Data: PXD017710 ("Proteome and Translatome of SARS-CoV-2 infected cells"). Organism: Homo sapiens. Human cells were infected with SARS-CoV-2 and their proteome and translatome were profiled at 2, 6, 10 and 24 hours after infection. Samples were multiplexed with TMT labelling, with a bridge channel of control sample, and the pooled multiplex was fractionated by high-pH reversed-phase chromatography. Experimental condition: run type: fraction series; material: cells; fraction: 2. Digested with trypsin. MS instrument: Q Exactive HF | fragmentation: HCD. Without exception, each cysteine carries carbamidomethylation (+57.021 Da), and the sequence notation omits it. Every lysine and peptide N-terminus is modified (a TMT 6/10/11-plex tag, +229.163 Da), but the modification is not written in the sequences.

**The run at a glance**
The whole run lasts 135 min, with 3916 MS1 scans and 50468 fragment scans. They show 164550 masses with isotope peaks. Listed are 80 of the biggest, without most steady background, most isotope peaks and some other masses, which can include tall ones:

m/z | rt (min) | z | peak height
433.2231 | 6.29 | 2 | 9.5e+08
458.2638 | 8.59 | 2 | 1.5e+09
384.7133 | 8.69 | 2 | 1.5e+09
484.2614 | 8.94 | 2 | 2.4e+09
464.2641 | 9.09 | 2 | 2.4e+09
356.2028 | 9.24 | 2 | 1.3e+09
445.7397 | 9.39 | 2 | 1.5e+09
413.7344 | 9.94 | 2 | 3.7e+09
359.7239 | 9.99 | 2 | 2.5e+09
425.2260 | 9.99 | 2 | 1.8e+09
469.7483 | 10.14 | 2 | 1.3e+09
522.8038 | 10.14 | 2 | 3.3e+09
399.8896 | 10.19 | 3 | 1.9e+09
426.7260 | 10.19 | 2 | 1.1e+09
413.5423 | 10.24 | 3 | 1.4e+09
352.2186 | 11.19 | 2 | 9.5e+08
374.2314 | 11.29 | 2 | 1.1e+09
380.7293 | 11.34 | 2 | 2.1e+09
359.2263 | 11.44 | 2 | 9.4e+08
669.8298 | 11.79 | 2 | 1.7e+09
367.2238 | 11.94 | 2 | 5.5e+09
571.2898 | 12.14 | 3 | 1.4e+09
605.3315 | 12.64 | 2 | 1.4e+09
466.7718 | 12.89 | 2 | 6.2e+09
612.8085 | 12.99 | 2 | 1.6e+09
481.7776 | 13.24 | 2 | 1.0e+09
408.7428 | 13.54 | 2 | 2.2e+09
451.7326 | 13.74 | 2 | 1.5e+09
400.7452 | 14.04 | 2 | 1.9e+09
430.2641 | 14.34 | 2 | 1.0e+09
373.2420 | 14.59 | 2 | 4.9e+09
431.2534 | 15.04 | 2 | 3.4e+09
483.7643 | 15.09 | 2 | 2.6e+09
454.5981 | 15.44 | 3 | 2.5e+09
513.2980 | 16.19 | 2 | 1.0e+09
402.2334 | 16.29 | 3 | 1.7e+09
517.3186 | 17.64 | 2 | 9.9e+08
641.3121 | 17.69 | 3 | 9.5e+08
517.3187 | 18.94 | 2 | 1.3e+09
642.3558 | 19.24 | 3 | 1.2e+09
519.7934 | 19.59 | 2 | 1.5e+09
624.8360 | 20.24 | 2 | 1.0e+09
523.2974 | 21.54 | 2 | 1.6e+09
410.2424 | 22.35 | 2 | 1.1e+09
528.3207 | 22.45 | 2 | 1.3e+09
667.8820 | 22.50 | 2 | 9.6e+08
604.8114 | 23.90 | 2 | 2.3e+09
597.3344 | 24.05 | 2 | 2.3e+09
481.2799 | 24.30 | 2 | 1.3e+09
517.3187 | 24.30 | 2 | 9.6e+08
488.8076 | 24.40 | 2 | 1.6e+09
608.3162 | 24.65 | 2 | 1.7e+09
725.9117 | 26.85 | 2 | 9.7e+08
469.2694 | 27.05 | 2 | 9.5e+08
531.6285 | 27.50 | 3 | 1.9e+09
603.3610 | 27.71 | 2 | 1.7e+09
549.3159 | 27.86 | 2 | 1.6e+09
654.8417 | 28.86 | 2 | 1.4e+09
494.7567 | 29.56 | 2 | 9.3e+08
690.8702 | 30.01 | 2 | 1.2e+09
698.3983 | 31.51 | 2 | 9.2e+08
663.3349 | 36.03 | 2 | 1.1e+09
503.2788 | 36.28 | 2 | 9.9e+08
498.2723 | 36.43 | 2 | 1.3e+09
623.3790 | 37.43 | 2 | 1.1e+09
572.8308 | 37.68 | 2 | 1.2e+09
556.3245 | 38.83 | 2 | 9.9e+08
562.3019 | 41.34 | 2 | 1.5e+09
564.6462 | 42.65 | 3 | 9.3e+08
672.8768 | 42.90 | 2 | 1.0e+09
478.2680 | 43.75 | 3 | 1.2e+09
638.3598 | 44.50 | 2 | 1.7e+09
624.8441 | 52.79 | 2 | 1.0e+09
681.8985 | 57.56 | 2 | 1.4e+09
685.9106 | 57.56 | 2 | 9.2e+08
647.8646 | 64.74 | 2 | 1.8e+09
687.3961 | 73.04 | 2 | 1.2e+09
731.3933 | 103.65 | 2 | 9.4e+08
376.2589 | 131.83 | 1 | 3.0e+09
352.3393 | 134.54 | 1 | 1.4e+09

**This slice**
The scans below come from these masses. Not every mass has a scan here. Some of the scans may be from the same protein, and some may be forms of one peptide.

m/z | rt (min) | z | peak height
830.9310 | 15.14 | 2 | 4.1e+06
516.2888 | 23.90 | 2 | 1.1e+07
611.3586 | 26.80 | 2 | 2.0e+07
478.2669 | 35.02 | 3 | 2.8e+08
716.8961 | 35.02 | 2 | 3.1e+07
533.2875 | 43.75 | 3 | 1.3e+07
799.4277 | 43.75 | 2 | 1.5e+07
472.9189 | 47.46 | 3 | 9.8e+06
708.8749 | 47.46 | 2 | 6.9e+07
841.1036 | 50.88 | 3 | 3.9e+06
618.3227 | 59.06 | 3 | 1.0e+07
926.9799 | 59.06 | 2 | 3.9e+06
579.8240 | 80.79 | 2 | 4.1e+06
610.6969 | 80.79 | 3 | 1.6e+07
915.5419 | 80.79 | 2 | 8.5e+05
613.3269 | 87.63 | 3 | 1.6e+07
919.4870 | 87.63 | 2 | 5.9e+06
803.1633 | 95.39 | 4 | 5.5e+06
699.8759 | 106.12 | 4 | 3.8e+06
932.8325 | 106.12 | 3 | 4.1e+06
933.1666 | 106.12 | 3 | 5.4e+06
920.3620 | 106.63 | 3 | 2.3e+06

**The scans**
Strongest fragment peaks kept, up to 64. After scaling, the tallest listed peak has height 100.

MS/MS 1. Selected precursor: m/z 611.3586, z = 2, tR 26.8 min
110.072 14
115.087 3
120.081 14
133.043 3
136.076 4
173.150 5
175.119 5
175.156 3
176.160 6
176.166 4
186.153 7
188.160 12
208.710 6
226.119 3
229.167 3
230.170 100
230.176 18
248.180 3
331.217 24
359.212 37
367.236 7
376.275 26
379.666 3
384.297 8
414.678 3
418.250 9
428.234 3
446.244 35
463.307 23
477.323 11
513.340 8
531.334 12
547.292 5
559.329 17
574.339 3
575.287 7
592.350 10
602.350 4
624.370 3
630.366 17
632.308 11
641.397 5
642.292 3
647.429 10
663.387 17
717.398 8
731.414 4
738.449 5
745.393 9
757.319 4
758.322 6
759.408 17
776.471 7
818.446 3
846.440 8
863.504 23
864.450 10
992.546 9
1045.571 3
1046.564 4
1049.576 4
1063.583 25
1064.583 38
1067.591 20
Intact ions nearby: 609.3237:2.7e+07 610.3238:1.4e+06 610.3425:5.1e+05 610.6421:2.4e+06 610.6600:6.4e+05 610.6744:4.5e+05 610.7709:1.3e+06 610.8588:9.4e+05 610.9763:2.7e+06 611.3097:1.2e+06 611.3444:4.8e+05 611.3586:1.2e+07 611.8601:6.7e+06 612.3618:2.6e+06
Explained peaks: 376.275 = y1, 463.307 = y2, 592.350 = y3, 663.387 = y4, 776.471 = y5, 863.504 = y6, 359.212 = b1, 446.244 = b2, 559.329 = b3, 630.366 = b4, 759.408 = b5, 846.440 = b6, 574.339 = y3-H2O, 428.234 = b2-H2O, 331.217 = a1, 418.250 = a2, 531.334 = a3, 731.414 = a5, 818.446 = a6, 602.350 = precursor-H2O++, 230.170 = intact tag
Sequence: ESIAESK
Confidence: near certain

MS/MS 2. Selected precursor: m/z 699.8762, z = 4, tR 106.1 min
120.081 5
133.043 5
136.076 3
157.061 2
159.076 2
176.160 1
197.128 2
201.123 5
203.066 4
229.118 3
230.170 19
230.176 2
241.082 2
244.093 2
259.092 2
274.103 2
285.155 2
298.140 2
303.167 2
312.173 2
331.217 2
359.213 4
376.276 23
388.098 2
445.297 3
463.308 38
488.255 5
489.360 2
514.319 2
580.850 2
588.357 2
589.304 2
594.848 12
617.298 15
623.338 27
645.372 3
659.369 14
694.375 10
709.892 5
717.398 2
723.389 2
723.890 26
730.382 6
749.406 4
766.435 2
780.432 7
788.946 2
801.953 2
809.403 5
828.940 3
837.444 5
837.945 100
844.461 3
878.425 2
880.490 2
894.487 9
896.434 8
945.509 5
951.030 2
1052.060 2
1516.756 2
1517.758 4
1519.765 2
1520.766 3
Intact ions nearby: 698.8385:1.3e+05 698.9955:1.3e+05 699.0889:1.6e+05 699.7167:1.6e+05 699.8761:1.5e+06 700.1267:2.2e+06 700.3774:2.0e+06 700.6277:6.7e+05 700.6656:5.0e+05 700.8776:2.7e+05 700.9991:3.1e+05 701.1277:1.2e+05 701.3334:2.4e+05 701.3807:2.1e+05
Explained peaks: 376.276 = y1, 463.308 = y2, 623.338 = y3, 312.173 = y3++, 694.375 = y4, 809.403 = y5, 896.434 = y6, 359.213 = b1, 488.255 = b2, 617.298 = b3, 730.382 = b4, 594.848 = b6++, 659.369 = b7++, 723.890 = b8++, 780.432 = b9++, 837.945 = b10++, 894.487 = b11++, 951.030 = b12++, 1052.060 = b14++, 445.297 = y2-H2O, 303.167 = y3-H2O++, 878.425 = y6-H2O, 828.940 = b10-H2O++, 331.217 = a1, 589.304 = a3, 201.123 = internal LS, 203.066 = internal SD, 229.118 = internal ID, 241.082 = internal EE-H2O, 259.092 = internal EE, 274.103 = internal SDA, 588.357 = internal TKE, 717.398 = internal TKEE, 133.043 = immonium C(cam), 230.170 = intact tag
Sequence: EEEITKEEIDILSDACSK
Confidence: near certain

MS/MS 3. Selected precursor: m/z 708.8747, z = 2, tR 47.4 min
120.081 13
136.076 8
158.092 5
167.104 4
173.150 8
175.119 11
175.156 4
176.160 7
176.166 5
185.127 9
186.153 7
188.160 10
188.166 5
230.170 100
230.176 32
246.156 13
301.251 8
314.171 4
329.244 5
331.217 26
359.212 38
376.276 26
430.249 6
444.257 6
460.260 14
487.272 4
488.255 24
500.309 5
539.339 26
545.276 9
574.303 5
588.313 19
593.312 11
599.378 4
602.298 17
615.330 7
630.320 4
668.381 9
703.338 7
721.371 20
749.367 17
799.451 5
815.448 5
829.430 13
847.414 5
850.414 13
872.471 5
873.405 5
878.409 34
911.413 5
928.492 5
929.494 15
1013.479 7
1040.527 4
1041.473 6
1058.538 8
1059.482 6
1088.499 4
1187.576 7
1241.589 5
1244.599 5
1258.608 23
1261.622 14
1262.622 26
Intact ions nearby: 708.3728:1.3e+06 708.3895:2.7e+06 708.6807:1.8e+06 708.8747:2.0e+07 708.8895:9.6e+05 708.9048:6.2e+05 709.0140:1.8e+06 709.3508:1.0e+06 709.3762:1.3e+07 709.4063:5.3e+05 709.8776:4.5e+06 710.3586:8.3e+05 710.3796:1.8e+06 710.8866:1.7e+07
Explained peaks: 376.276 = y1, 539.339 = y2, 668.381 = y3, 815.448 = y4, 872.471 = y5, 929.494 = y6, 1058.538 = y7, 359.212 = b1, 488.255 = b2, 545.276 = b3, 602.298 = b4, 749.367 = b5, 878.409 = b6, 1041.473 = b7, 1040.527 = y7-H2O, 331.217 = a1, 460.260 = a2, 574.303 = a4, 721.371 = a5, 850.414 = a6, 1013.479 = a7, 120.081 = immonium F, 136.076 = immonium Y, 230.170 = intact tag
Sequence: EEGGFEYK
Confidence: near certain

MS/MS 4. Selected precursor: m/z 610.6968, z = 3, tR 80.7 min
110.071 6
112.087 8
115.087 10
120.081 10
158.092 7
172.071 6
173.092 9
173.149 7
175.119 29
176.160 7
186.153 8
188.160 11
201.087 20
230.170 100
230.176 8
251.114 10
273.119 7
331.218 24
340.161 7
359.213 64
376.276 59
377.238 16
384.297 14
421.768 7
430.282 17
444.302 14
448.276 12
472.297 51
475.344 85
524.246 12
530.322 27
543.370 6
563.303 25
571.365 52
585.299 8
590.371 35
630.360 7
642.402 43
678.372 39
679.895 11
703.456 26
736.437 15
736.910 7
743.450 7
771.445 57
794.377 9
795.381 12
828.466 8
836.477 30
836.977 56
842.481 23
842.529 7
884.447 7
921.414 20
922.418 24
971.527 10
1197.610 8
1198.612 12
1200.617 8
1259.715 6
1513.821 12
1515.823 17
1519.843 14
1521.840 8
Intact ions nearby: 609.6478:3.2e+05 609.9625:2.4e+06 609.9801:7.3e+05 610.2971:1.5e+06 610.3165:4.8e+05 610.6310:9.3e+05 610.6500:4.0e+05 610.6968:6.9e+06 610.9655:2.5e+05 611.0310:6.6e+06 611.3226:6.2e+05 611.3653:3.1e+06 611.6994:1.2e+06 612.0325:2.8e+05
Explained peaks: 376.276 = y1, 475.344 = y2, 590.371 = y3, 703.456 = y4, 430.282 = y5++, 530.322 = y7++, 1259.715 = y9, 630.360 = y9++, 679.895 = y10++, 736.437 = y11++, 359.213 = b1, 472.297 = b2, 571.365 = b3, 642.402 = b4, 771.445 = b5, 842.481 = b6, 971.527 = b7, 678.372 = b10++, 842.529 = y5-NH3, 421.768 = y5-NH3++, 331.218 = a1, 444.302 = a2, 543.370 = a3, 743.450 = a5, 173.092 = internal AE-CO, 201.087 = internal AE, 112.087 = immonium R-NH3, 230.170 = intact tag
Sequence: EIVAEAERLDVK
Confidence: near certain
Probably mixed in: FADQDDIGNVSFDR (3+), giving 175.119 = y1, 448.276 = b2, 524.246 = y4, 563.303 = b3, 794.377 = y7, 921.414 = b6

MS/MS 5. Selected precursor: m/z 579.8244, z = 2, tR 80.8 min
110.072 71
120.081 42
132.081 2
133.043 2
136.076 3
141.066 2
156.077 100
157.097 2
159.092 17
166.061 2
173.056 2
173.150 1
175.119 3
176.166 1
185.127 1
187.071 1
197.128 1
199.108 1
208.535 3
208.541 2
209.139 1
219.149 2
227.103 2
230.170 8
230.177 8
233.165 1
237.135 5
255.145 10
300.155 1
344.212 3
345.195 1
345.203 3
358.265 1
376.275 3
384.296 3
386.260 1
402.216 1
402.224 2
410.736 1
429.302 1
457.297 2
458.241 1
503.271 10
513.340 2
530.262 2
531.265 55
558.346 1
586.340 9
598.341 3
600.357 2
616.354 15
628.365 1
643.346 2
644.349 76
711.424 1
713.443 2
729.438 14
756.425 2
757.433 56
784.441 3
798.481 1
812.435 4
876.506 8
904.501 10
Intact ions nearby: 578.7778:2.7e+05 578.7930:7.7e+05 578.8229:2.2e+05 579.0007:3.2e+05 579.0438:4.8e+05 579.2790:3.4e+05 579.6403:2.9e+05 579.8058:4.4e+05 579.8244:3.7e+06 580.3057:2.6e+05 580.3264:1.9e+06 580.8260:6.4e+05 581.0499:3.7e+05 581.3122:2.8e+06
Explained peaks: 156.077 = y1, 255.145 = y2, 345.195 = b1, 402.216 = b2, 531.265 = b3, 644.349 = b4, 757.433 = b5, 904.501 = b6, 237.135 = y2-H2O, 503.271 = a3, 616.354 = a4, 729.438 = a5, 876.506 = a6, 187.071 = internal GE, 300.155 = internal GEL, 110.072 = immonium H, 120.081 = immonium F, 230.170 = intact tag
Sequence: DGELLFVH
Confidence: very likely

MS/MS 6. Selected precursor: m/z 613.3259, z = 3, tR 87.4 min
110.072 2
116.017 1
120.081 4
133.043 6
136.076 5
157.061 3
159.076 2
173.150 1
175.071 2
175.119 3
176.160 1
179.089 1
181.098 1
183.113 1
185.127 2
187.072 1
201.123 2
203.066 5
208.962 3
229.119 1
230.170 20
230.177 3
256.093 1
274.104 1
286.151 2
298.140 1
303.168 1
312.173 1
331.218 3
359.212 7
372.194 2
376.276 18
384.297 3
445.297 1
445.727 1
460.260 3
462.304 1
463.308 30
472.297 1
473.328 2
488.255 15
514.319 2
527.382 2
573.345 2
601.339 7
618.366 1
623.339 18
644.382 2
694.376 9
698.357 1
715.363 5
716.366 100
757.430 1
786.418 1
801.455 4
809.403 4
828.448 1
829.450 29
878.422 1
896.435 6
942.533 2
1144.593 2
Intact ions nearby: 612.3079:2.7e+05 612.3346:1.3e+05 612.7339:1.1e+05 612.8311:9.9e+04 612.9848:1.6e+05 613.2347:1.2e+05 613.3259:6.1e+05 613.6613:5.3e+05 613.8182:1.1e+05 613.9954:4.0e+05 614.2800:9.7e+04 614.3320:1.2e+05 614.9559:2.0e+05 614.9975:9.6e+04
Against scan 2, this peptide measures about 958.52 Da lighter. Shared peaks include scan 2's b2, y1, y2, y3, y3++, y4, y5 and y6.
Explained peaks: 376.276 = y1, 463.308 = y2, 623.339 = y3, 312.173 = y3++, 694.376 = y4, 809.403 = y5, 896.435 = y6, 359.212 = b1, 488.255 = b2, 601.339 = b3, 716.366 = b4, 829.450 = b5, 942.533 = b6, 1144.593 = b8, 445.297 = y2-H2O, 303.168 = y3-H2O++, 878.422 = y6-H2O, 698.357 = b4-H2O, 331.218 = a1, 460.260 = a2, 573.345 = a3, 801.455 = a5, 159.076 = internal DA-CO, 175.071 = internal SD-CO, 183.113 = internal LS-H2O, 187.072 = internal DA, 201.123 = internal LS, 203.066 = internal SD, 229.119 = internal ID, 256.093 = internal SDA-H2O, 274.104 = internal SDA, 133.043 = immonium C(cam), 230.170 = intact tag
Sequence: EEIDILSDACSK
Confidence: near certain

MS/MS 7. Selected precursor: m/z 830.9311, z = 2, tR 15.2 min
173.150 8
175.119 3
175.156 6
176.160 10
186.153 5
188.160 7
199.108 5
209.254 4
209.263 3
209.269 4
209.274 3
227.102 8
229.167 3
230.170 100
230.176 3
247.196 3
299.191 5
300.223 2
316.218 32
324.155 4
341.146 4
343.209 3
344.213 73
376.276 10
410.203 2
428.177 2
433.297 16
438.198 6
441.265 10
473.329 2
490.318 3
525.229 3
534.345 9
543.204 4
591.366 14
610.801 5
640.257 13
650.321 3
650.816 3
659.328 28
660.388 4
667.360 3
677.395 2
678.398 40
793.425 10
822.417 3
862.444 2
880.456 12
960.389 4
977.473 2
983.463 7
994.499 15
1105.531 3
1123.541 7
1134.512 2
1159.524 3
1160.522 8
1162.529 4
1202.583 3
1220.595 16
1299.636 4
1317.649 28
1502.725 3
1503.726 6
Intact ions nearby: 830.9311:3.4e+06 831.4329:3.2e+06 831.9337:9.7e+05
Explained peaks: 376.276 = y1, 433.297 = y2, 534.345 = y3, 591.366 = y4, 678.398 = y5, 793.425 = y6, 880.456 = y7, 994.499 = y8, 1123.541 = y9, 1220.595 = y10, 610.801 = y10++, 1317.649 = y11, 659.328 = y11++, 344.213 = b1, 441.265 = b2, 667.360 = b4, 983.463 = b7, 660.388 = y5-H2O, 862.444 = y7-H2O, 977.473 = y8-NH3, 1105.531 = y9-H2O, 1202.583 = y10-H2O, 1299.636 = y11-H2O, 650.321 = y11-H2O++, 650.816 = y11-NH3++, 316.218 = a1, 822.417 = precursor-NH3++, 199.108 = internal PE-CO, 227.102 = internal PE, 324.155 = internal PPE, 341.146 = internal PEN, 428.177 = internal PENS, 438.198 = internal PPEN, 525.229 = internal PPENS, 543.204 = internal PENSD, 640.257 = internal PPENSD, 230.170 = intact tag
Sequence: NPPENSDSGTGK
Confidence: near certain

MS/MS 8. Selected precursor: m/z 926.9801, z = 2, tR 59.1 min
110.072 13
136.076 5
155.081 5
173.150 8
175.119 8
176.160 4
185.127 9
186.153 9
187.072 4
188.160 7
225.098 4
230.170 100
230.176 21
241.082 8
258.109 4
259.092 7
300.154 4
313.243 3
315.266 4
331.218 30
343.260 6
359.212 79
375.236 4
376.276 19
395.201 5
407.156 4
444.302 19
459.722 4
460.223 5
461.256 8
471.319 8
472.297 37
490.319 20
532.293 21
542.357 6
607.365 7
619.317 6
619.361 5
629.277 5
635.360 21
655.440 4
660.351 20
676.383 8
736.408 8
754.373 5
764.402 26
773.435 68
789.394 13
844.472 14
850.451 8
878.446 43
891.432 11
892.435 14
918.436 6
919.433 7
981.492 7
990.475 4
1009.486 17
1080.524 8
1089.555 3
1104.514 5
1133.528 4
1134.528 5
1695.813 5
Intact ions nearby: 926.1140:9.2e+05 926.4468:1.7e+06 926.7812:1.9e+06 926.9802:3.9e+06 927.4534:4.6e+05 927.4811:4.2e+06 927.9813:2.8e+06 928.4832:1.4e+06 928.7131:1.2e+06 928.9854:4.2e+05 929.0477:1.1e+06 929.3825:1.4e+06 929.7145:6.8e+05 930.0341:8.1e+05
Explained peaks: 376.276 = y1, 490.319 = y2, 619.361 = y3, 676.383 = y4, 773.435 = y5, 844.472 = y6, 1089.555 = y8, 359.212 = b1, 472.297 = b2, 635.360 = b3, 764.402 = b4, 878.446 = b5, 1009.486 = b6, 1080.524 = b7, 331.218 = a1, 444.302 = a2, 607.365 = a3, 736.408 = a4, 850.451 = a5, 981.492 = a6, 155.081 = internal PG, 187.072 = internal GE, 407.156 = internal YEN, 136.076 = immonium Y, 230.170 = intact tag
Sequence: EIYENMAPGENK
Confidence: near certain

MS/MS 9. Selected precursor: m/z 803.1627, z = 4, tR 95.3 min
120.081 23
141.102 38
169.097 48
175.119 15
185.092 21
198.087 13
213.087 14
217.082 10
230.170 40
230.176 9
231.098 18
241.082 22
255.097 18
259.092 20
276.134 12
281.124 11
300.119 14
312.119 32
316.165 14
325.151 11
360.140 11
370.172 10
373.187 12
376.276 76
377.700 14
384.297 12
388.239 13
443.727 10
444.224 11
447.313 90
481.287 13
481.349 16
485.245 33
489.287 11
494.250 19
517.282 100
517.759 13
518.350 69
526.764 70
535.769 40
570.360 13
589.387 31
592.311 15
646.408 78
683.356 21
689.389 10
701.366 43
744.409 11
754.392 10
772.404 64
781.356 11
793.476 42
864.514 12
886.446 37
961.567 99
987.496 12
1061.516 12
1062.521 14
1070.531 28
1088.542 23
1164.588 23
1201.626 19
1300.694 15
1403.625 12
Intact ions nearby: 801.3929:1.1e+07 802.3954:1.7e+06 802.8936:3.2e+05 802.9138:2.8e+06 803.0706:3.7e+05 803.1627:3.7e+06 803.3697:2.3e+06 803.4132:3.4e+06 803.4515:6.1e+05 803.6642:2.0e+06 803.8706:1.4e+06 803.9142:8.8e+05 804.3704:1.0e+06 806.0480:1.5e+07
Explained peaks: nothing assigned
Sequence: no reliable match

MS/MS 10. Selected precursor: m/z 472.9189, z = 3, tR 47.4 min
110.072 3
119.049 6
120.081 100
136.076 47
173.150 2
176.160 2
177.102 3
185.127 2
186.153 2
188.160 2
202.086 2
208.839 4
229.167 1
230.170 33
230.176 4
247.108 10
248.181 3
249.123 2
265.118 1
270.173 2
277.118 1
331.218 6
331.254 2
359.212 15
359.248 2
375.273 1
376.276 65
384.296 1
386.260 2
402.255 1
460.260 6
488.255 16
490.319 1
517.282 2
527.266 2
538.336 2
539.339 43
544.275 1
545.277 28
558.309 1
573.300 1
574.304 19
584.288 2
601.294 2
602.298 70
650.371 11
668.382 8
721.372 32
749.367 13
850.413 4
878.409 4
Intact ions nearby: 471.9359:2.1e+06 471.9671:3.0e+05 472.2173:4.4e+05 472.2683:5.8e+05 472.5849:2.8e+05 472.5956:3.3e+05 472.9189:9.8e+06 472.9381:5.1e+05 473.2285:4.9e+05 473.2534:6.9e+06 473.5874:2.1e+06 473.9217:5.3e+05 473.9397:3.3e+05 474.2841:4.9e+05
The same neutral mass as scan 3, in a different charge state and at about the same time. The peaks in common include scan 3's b2, b3, b4, b5, b6, y1, y2 and y3.
Explained peaks: 376.276 = y1, 539.339 = y2, 270.173 = y2++, 668.382 = y3, 359.212 = b1, 488.255 = b2, 545.277 = b3, 602.298 = b4, 749.367 = b5, 878.409 = b6, 359.248 = y1-NH3, 650.371 = y3-H2O, 527.266 = b3-H2O, 584.288 = b4-H2O, 331.218 = a1, 460.260 = a2, 517.282 = a3, 574.304 = a4, 721.372 = a5, 850.413 = a6, 249.123 = internal FE-CO, 277.118 = internal FE, 120.081 = immonium F, 136.076 = immonium Y, 230.170 = intact tag
Sequence: EEGGFEYK
Confidence: near certain

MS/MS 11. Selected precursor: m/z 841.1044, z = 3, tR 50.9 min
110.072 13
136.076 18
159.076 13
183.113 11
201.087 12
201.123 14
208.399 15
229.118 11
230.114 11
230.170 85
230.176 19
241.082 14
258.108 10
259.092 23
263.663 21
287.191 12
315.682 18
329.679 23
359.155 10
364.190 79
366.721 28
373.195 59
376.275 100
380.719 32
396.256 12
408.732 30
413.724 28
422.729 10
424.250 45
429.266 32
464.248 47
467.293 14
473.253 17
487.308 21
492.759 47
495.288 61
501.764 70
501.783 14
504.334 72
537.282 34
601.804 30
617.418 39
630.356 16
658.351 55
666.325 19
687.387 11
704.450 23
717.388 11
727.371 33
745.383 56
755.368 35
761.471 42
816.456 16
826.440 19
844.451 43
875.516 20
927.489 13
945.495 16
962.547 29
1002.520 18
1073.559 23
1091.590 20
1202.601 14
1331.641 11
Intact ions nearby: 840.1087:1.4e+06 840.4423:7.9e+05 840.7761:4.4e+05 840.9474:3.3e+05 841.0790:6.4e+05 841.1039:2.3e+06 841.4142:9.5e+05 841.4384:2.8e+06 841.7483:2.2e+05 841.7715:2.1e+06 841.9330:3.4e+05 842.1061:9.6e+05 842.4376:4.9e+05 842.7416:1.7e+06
Explained peaks: 376.275 = y1, 504.334 = y2, 617.418 = y3, 704.450 = y4, 761.471 = y5, 875.516 = y6, 962.547 = y7, 1091.590 = y8, 287.191 = b1, 424.250 = b2, 495.288 = b3, 658.351 = b4, 329.679 = b4++, 745.383 = b5, 373.195 = b5++, 844.451 = b6, 422.729 = b6++, 945.495 = b7, 473.253 = b7++, 1002.520 = b8, 501.764 = b8++, 1073.559 = b9, 537.282 = b9++, 1202.601 = b10, 601.804 = b10++, 1331.641 = b11, 666.325 = b11++, 487.308 = y2-NH3, 727.371 = b5-H2O, 364.190 = b5-H2O++, 826.440 = b6-H2O, 413.724 = b6-H2O++, 927.489 = b7-H2O, 464.248 = b7-H2O++, 492.759 = b8-H2O++, 396.256 = a2, 467.293 = a3, 630.356 = a4, 717.388 = a5, 816.456 = a6, 159.076 = internal TG, 183.113 = internal VT-H2O, 201.087 = internal AE, 201.123 = internal VT, 229.118 = internal EV, 230.114 = internal TGA, 241.082 = internal EE-H2O, 258.108 = internal GAE, 259.092 = internal EE, 359.155 = internal TGAE, 110.072 = immonium H, 136.076 = immonium Y, 230.170 = intact tag
Sequence: GHAYSVTGAEEVESNGSLQK
Confidence: near certain

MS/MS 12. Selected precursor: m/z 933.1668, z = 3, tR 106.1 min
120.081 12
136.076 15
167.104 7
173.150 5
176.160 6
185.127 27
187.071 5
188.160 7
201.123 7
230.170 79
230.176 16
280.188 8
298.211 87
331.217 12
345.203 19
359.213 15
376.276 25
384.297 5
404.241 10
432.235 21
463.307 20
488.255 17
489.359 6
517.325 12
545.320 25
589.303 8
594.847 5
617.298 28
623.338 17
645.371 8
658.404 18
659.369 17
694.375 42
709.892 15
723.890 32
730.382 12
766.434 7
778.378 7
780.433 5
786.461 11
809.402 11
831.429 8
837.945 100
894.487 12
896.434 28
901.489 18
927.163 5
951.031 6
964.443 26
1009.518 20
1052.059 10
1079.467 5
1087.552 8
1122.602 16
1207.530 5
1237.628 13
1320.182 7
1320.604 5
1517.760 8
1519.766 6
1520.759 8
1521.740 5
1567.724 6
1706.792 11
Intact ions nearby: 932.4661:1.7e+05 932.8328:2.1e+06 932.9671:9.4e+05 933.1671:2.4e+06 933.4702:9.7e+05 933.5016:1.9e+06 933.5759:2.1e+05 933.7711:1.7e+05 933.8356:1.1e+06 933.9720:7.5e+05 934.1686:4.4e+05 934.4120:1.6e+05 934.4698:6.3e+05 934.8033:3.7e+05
Explained peaks: 376.276 = y1, 463.307 = y2, 623.338 = y3, 694.375 = y4, 809.402 = y5, 896.434 = y6, 1009.518 = y7, 1122.602 = y8, 1237.628 = y9, 359.213 = b1, 488.255 = b2, 617.298 = b3, 730.382 = b4, 831.429 = b5, 594.847 = b6++, 659.369 = b7++, 723.890 = b8++, 780.433 = b9++, 837.945 = b10++, 894.487 = b11++, 951.031 = b12++, 1052.059 = b14++, 331.217 = a1, 589.303 = a3, 927.163 = precursor-NH3+++, 187.071 = internal DA, 201.123 = internal LS, 230.170 = intact tag
Sequence: EEEITKEEIDILSDACSK picked at isotope +1
Confidence: near certain

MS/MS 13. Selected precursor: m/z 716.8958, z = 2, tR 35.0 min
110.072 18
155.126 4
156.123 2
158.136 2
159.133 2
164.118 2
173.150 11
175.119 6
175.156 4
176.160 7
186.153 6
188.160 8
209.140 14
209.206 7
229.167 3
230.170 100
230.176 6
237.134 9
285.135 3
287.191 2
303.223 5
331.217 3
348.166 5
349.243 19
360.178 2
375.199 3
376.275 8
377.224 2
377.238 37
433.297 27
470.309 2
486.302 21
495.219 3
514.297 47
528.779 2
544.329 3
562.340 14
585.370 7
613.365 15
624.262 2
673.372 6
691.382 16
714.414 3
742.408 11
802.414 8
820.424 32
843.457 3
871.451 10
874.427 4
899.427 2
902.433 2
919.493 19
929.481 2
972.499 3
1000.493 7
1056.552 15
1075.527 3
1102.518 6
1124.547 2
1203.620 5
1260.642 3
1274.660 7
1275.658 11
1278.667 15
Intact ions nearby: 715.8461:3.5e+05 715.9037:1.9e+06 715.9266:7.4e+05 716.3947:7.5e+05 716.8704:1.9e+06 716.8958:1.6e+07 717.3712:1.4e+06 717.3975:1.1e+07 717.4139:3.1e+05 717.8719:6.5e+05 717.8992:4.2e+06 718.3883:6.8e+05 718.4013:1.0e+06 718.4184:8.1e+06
Explained peaks: 376.275 = y1, 433.297 = y2, 562.340 = y3, 691.382 = y4, 820.424 = y5, 919.493 = y6, 1056.552 = y7, 528.779 = y7++, 377.238 = b1, 514.297 = b2, 613.365 = b3, 742.408 = b4, 871.451 = b5, 1000.493 = b6, 544.329 = y3-H2O, 673.372 = y4-H2O, 802.414 = y5-H2O, 349.243 = a1, 486.302 = a2, 585.370 = a3, 714.414 = a4, 843.457 = a5, 972.499 = a6, 209.140 = internal HV-CO, 237.134 = internal HV, 495.219 = internal HVEE, 110.072 = immonium H, 230.170 = intact tag
Sequence: FHVEEEGK
Confidence: near certain

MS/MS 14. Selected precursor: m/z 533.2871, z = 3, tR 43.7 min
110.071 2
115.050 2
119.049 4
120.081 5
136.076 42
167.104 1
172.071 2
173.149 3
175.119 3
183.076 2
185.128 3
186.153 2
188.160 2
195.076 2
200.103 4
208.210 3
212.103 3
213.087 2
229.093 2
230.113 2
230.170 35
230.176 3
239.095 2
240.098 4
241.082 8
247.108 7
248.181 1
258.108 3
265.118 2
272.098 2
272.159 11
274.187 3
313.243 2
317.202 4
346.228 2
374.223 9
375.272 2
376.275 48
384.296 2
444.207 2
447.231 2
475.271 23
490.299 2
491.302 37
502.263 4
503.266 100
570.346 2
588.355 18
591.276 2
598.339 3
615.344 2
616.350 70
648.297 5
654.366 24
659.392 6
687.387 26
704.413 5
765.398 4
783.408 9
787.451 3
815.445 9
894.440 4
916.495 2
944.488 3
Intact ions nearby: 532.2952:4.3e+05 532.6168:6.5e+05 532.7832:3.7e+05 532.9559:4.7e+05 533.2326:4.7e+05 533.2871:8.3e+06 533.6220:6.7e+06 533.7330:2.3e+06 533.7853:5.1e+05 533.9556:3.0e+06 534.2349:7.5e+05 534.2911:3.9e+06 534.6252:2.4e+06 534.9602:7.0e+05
Explained peaks: 376.275 = y1, 491.302 = y2, 654.366 = y3, 783.408 = y4, 317.202 = b1, 374.223 = b2, 503.266 = b3, 616.350 = b4, 687.387 = b5, 815.445 = b6, 944.488 = b7, 765.398 = y4-H2O, 894.440 = y5-NH3, 447.231 = y5-H2O++, 598.339 = b4-H2O, 346.228 = a2, 475.271 = a3, 588.355 = a4, 659.392 = a5, 787.451 = a6, 916.495 = a7, 185.128 = internal LA, 200.103 = internal AQ, 230.113 = internal QE-CO, 240.098 = internal QE-H2O, 258.108 = internal QE, 136.076 = immonium Y, 230.170 = intact tag
Sequence: SGELAQEYDK
Confidence: near certain

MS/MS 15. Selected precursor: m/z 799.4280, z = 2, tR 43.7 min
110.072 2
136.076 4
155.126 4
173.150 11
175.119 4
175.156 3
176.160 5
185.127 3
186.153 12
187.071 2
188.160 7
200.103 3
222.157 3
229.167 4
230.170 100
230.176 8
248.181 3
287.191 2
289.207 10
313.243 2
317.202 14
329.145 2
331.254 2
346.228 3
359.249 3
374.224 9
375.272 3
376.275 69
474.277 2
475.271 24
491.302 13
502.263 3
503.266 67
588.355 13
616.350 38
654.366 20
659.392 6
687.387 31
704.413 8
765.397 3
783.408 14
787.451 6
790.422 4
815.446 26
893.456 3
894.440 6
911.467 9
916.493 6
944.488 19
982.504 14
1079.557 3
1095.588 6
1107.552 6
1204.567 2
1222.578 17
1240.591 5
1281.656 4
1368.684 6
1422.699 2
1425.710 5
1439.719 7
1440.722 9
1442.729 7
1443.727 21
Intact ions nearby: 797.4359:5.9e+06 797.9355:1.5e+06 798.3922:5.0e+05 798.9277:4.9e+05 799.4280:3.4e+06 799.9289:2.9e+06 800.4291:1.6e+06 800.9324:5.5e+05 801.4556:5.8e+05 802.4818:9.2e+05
The same neutral mass as scan 14, at another charge and at about the same time. Shared peaks include that scan's b4, b5, b6, b7, y1, y2, y3 and y4.
Explained peaks: 376.275 = y1, 491.302 = y2, 654.366 = y3, 783.408 = y4, 911.467 = y5, 982.504 = y6, 1095.588 = y7, 1281.656 = y9, 317.202 = b1, 374.224 = b2, 503.266 = b3, 616.350 = b4, 687.387 = b5, 815.446 = b6, 944.488 = b7, 1107.552 = b8, 1222.578 = b9, 359.249 = y1-NH3, 474.277 = y2-NH3, 765.397 = y4-H2O, 893.456 = y5-H2O, 894.440 = y5-NH3, 1204.567 = b9-H2O, 289.207 = a1, 346.228 = a2, 475.271 = a3, 588.355 = a4, 659.392 = a5, 787.451 = a6, 916.493 = a7, 1079.557 = a8, 790.422 = precursor-H2O++, 185.127 = internal LA, 187.071 = internal GE, 200.103 = internal AQ, 329.145 = internal AQE, 136.076 = immonium Y, 230.170 = intact tag
Sequence: SGELAQEYDK
Confidence: near certain

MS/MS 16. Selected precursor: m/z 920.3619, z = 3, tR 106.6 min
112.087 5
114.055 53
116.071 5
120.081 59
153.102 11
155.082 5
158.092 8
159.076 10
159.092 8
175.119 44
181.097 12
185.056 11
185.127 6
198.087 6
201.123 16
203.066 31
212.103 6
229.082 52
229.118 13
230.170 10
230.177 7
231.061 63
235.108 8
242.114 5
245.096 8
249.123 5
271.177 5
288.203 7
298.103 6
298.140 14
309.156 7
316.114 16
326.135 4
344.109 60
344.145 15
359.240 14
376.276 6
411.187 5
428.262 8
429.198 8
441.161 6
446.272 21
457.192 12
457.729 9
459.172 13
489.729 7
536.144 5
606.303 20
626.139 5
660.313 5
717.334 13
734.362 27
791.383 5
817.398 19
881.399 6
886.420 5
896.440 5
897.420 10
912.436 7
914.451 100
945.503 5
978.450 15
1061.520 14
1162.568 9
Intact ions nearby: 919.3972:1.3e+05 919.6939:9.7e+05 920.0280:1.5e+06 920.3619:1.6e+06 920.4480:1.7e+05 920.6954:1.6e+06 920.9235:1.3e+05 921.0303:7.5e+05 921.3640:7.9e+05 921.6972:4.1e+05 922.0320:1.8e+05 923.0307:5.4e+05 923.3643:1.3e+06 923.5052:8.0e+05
Explained peaks: nothing assigned
Sequence: no peptide assigned

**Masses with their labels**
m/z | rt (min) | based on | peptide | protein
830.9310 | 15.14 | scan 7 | NPPENSDSGTGK | EIF5
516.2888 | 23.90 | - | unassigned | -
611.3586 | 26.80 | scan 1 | ESIAESK | OGA
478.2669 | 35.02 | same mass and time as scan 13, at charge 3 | FHVEEEGK | PGK1 (or a close relative)
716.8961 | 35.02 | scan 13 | FHVEEEGK | PGK1 (or a close relative)
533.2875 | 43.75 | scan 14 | SGELAQEYDK | SMC1A
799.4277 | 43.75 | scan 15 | SGELAQEYDK | SMC1A
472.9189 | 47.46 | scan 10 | EEGGFEYK | COPG1
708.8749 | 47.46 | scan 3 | EEGGFEYK | COPG1
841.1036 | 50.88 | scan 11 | GHAYSVTGAEEVESNGSLQK | CAPN2
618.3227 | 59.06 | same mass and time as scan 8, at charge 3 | EIYENMAPGENK | PSMD2
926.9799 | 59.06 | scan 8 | EIYENMAPGENK | PSMD2
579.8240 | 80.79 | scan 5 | DGELLFVH | CAPN2
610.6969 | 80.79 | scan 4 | EIVAEAERLDVK | EIF5
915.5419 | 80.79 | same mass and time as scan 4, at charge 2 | EIVAEAERLDVK | EIF5
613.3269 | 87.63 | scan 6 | EEIDILSDACSK | LETM1
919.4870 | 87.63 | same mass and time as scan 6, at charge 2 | EEIDILSDACSK | LETM1
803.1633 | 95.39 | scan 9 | unassigned | -
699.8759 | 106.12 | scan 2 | EEEITKEEIDILSDACSK | LETM1
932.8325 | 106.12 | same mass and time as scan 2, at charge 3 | EEEITKEEIDILSDACSK | LETM1
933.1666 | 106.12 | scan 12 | EEEITKEEIDILSDACSK picked at isotope +1 | LETM1
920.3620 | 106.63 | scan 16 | unassigned | -

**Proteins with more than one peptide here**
- Scans 2, 6 and 12: 2 peptides of Mitochondrial proton/calcium exchanger protein (LETM1, O95202). These scans cover residues 537-554 of its 739 residues.
- Scans 4 and 7: 2 peptides of Eukaryotic translation initiation factor 5 (EIF5, P55010). These scans cover residues 144-155 and 262-273 of its 431 residues.
- Scans 5 and 11: 2 peptides of Calpain-2 catalytic subunit (CAPN2, P17655). These scans cover residues 162-169 and 261-280 of its 700 residues.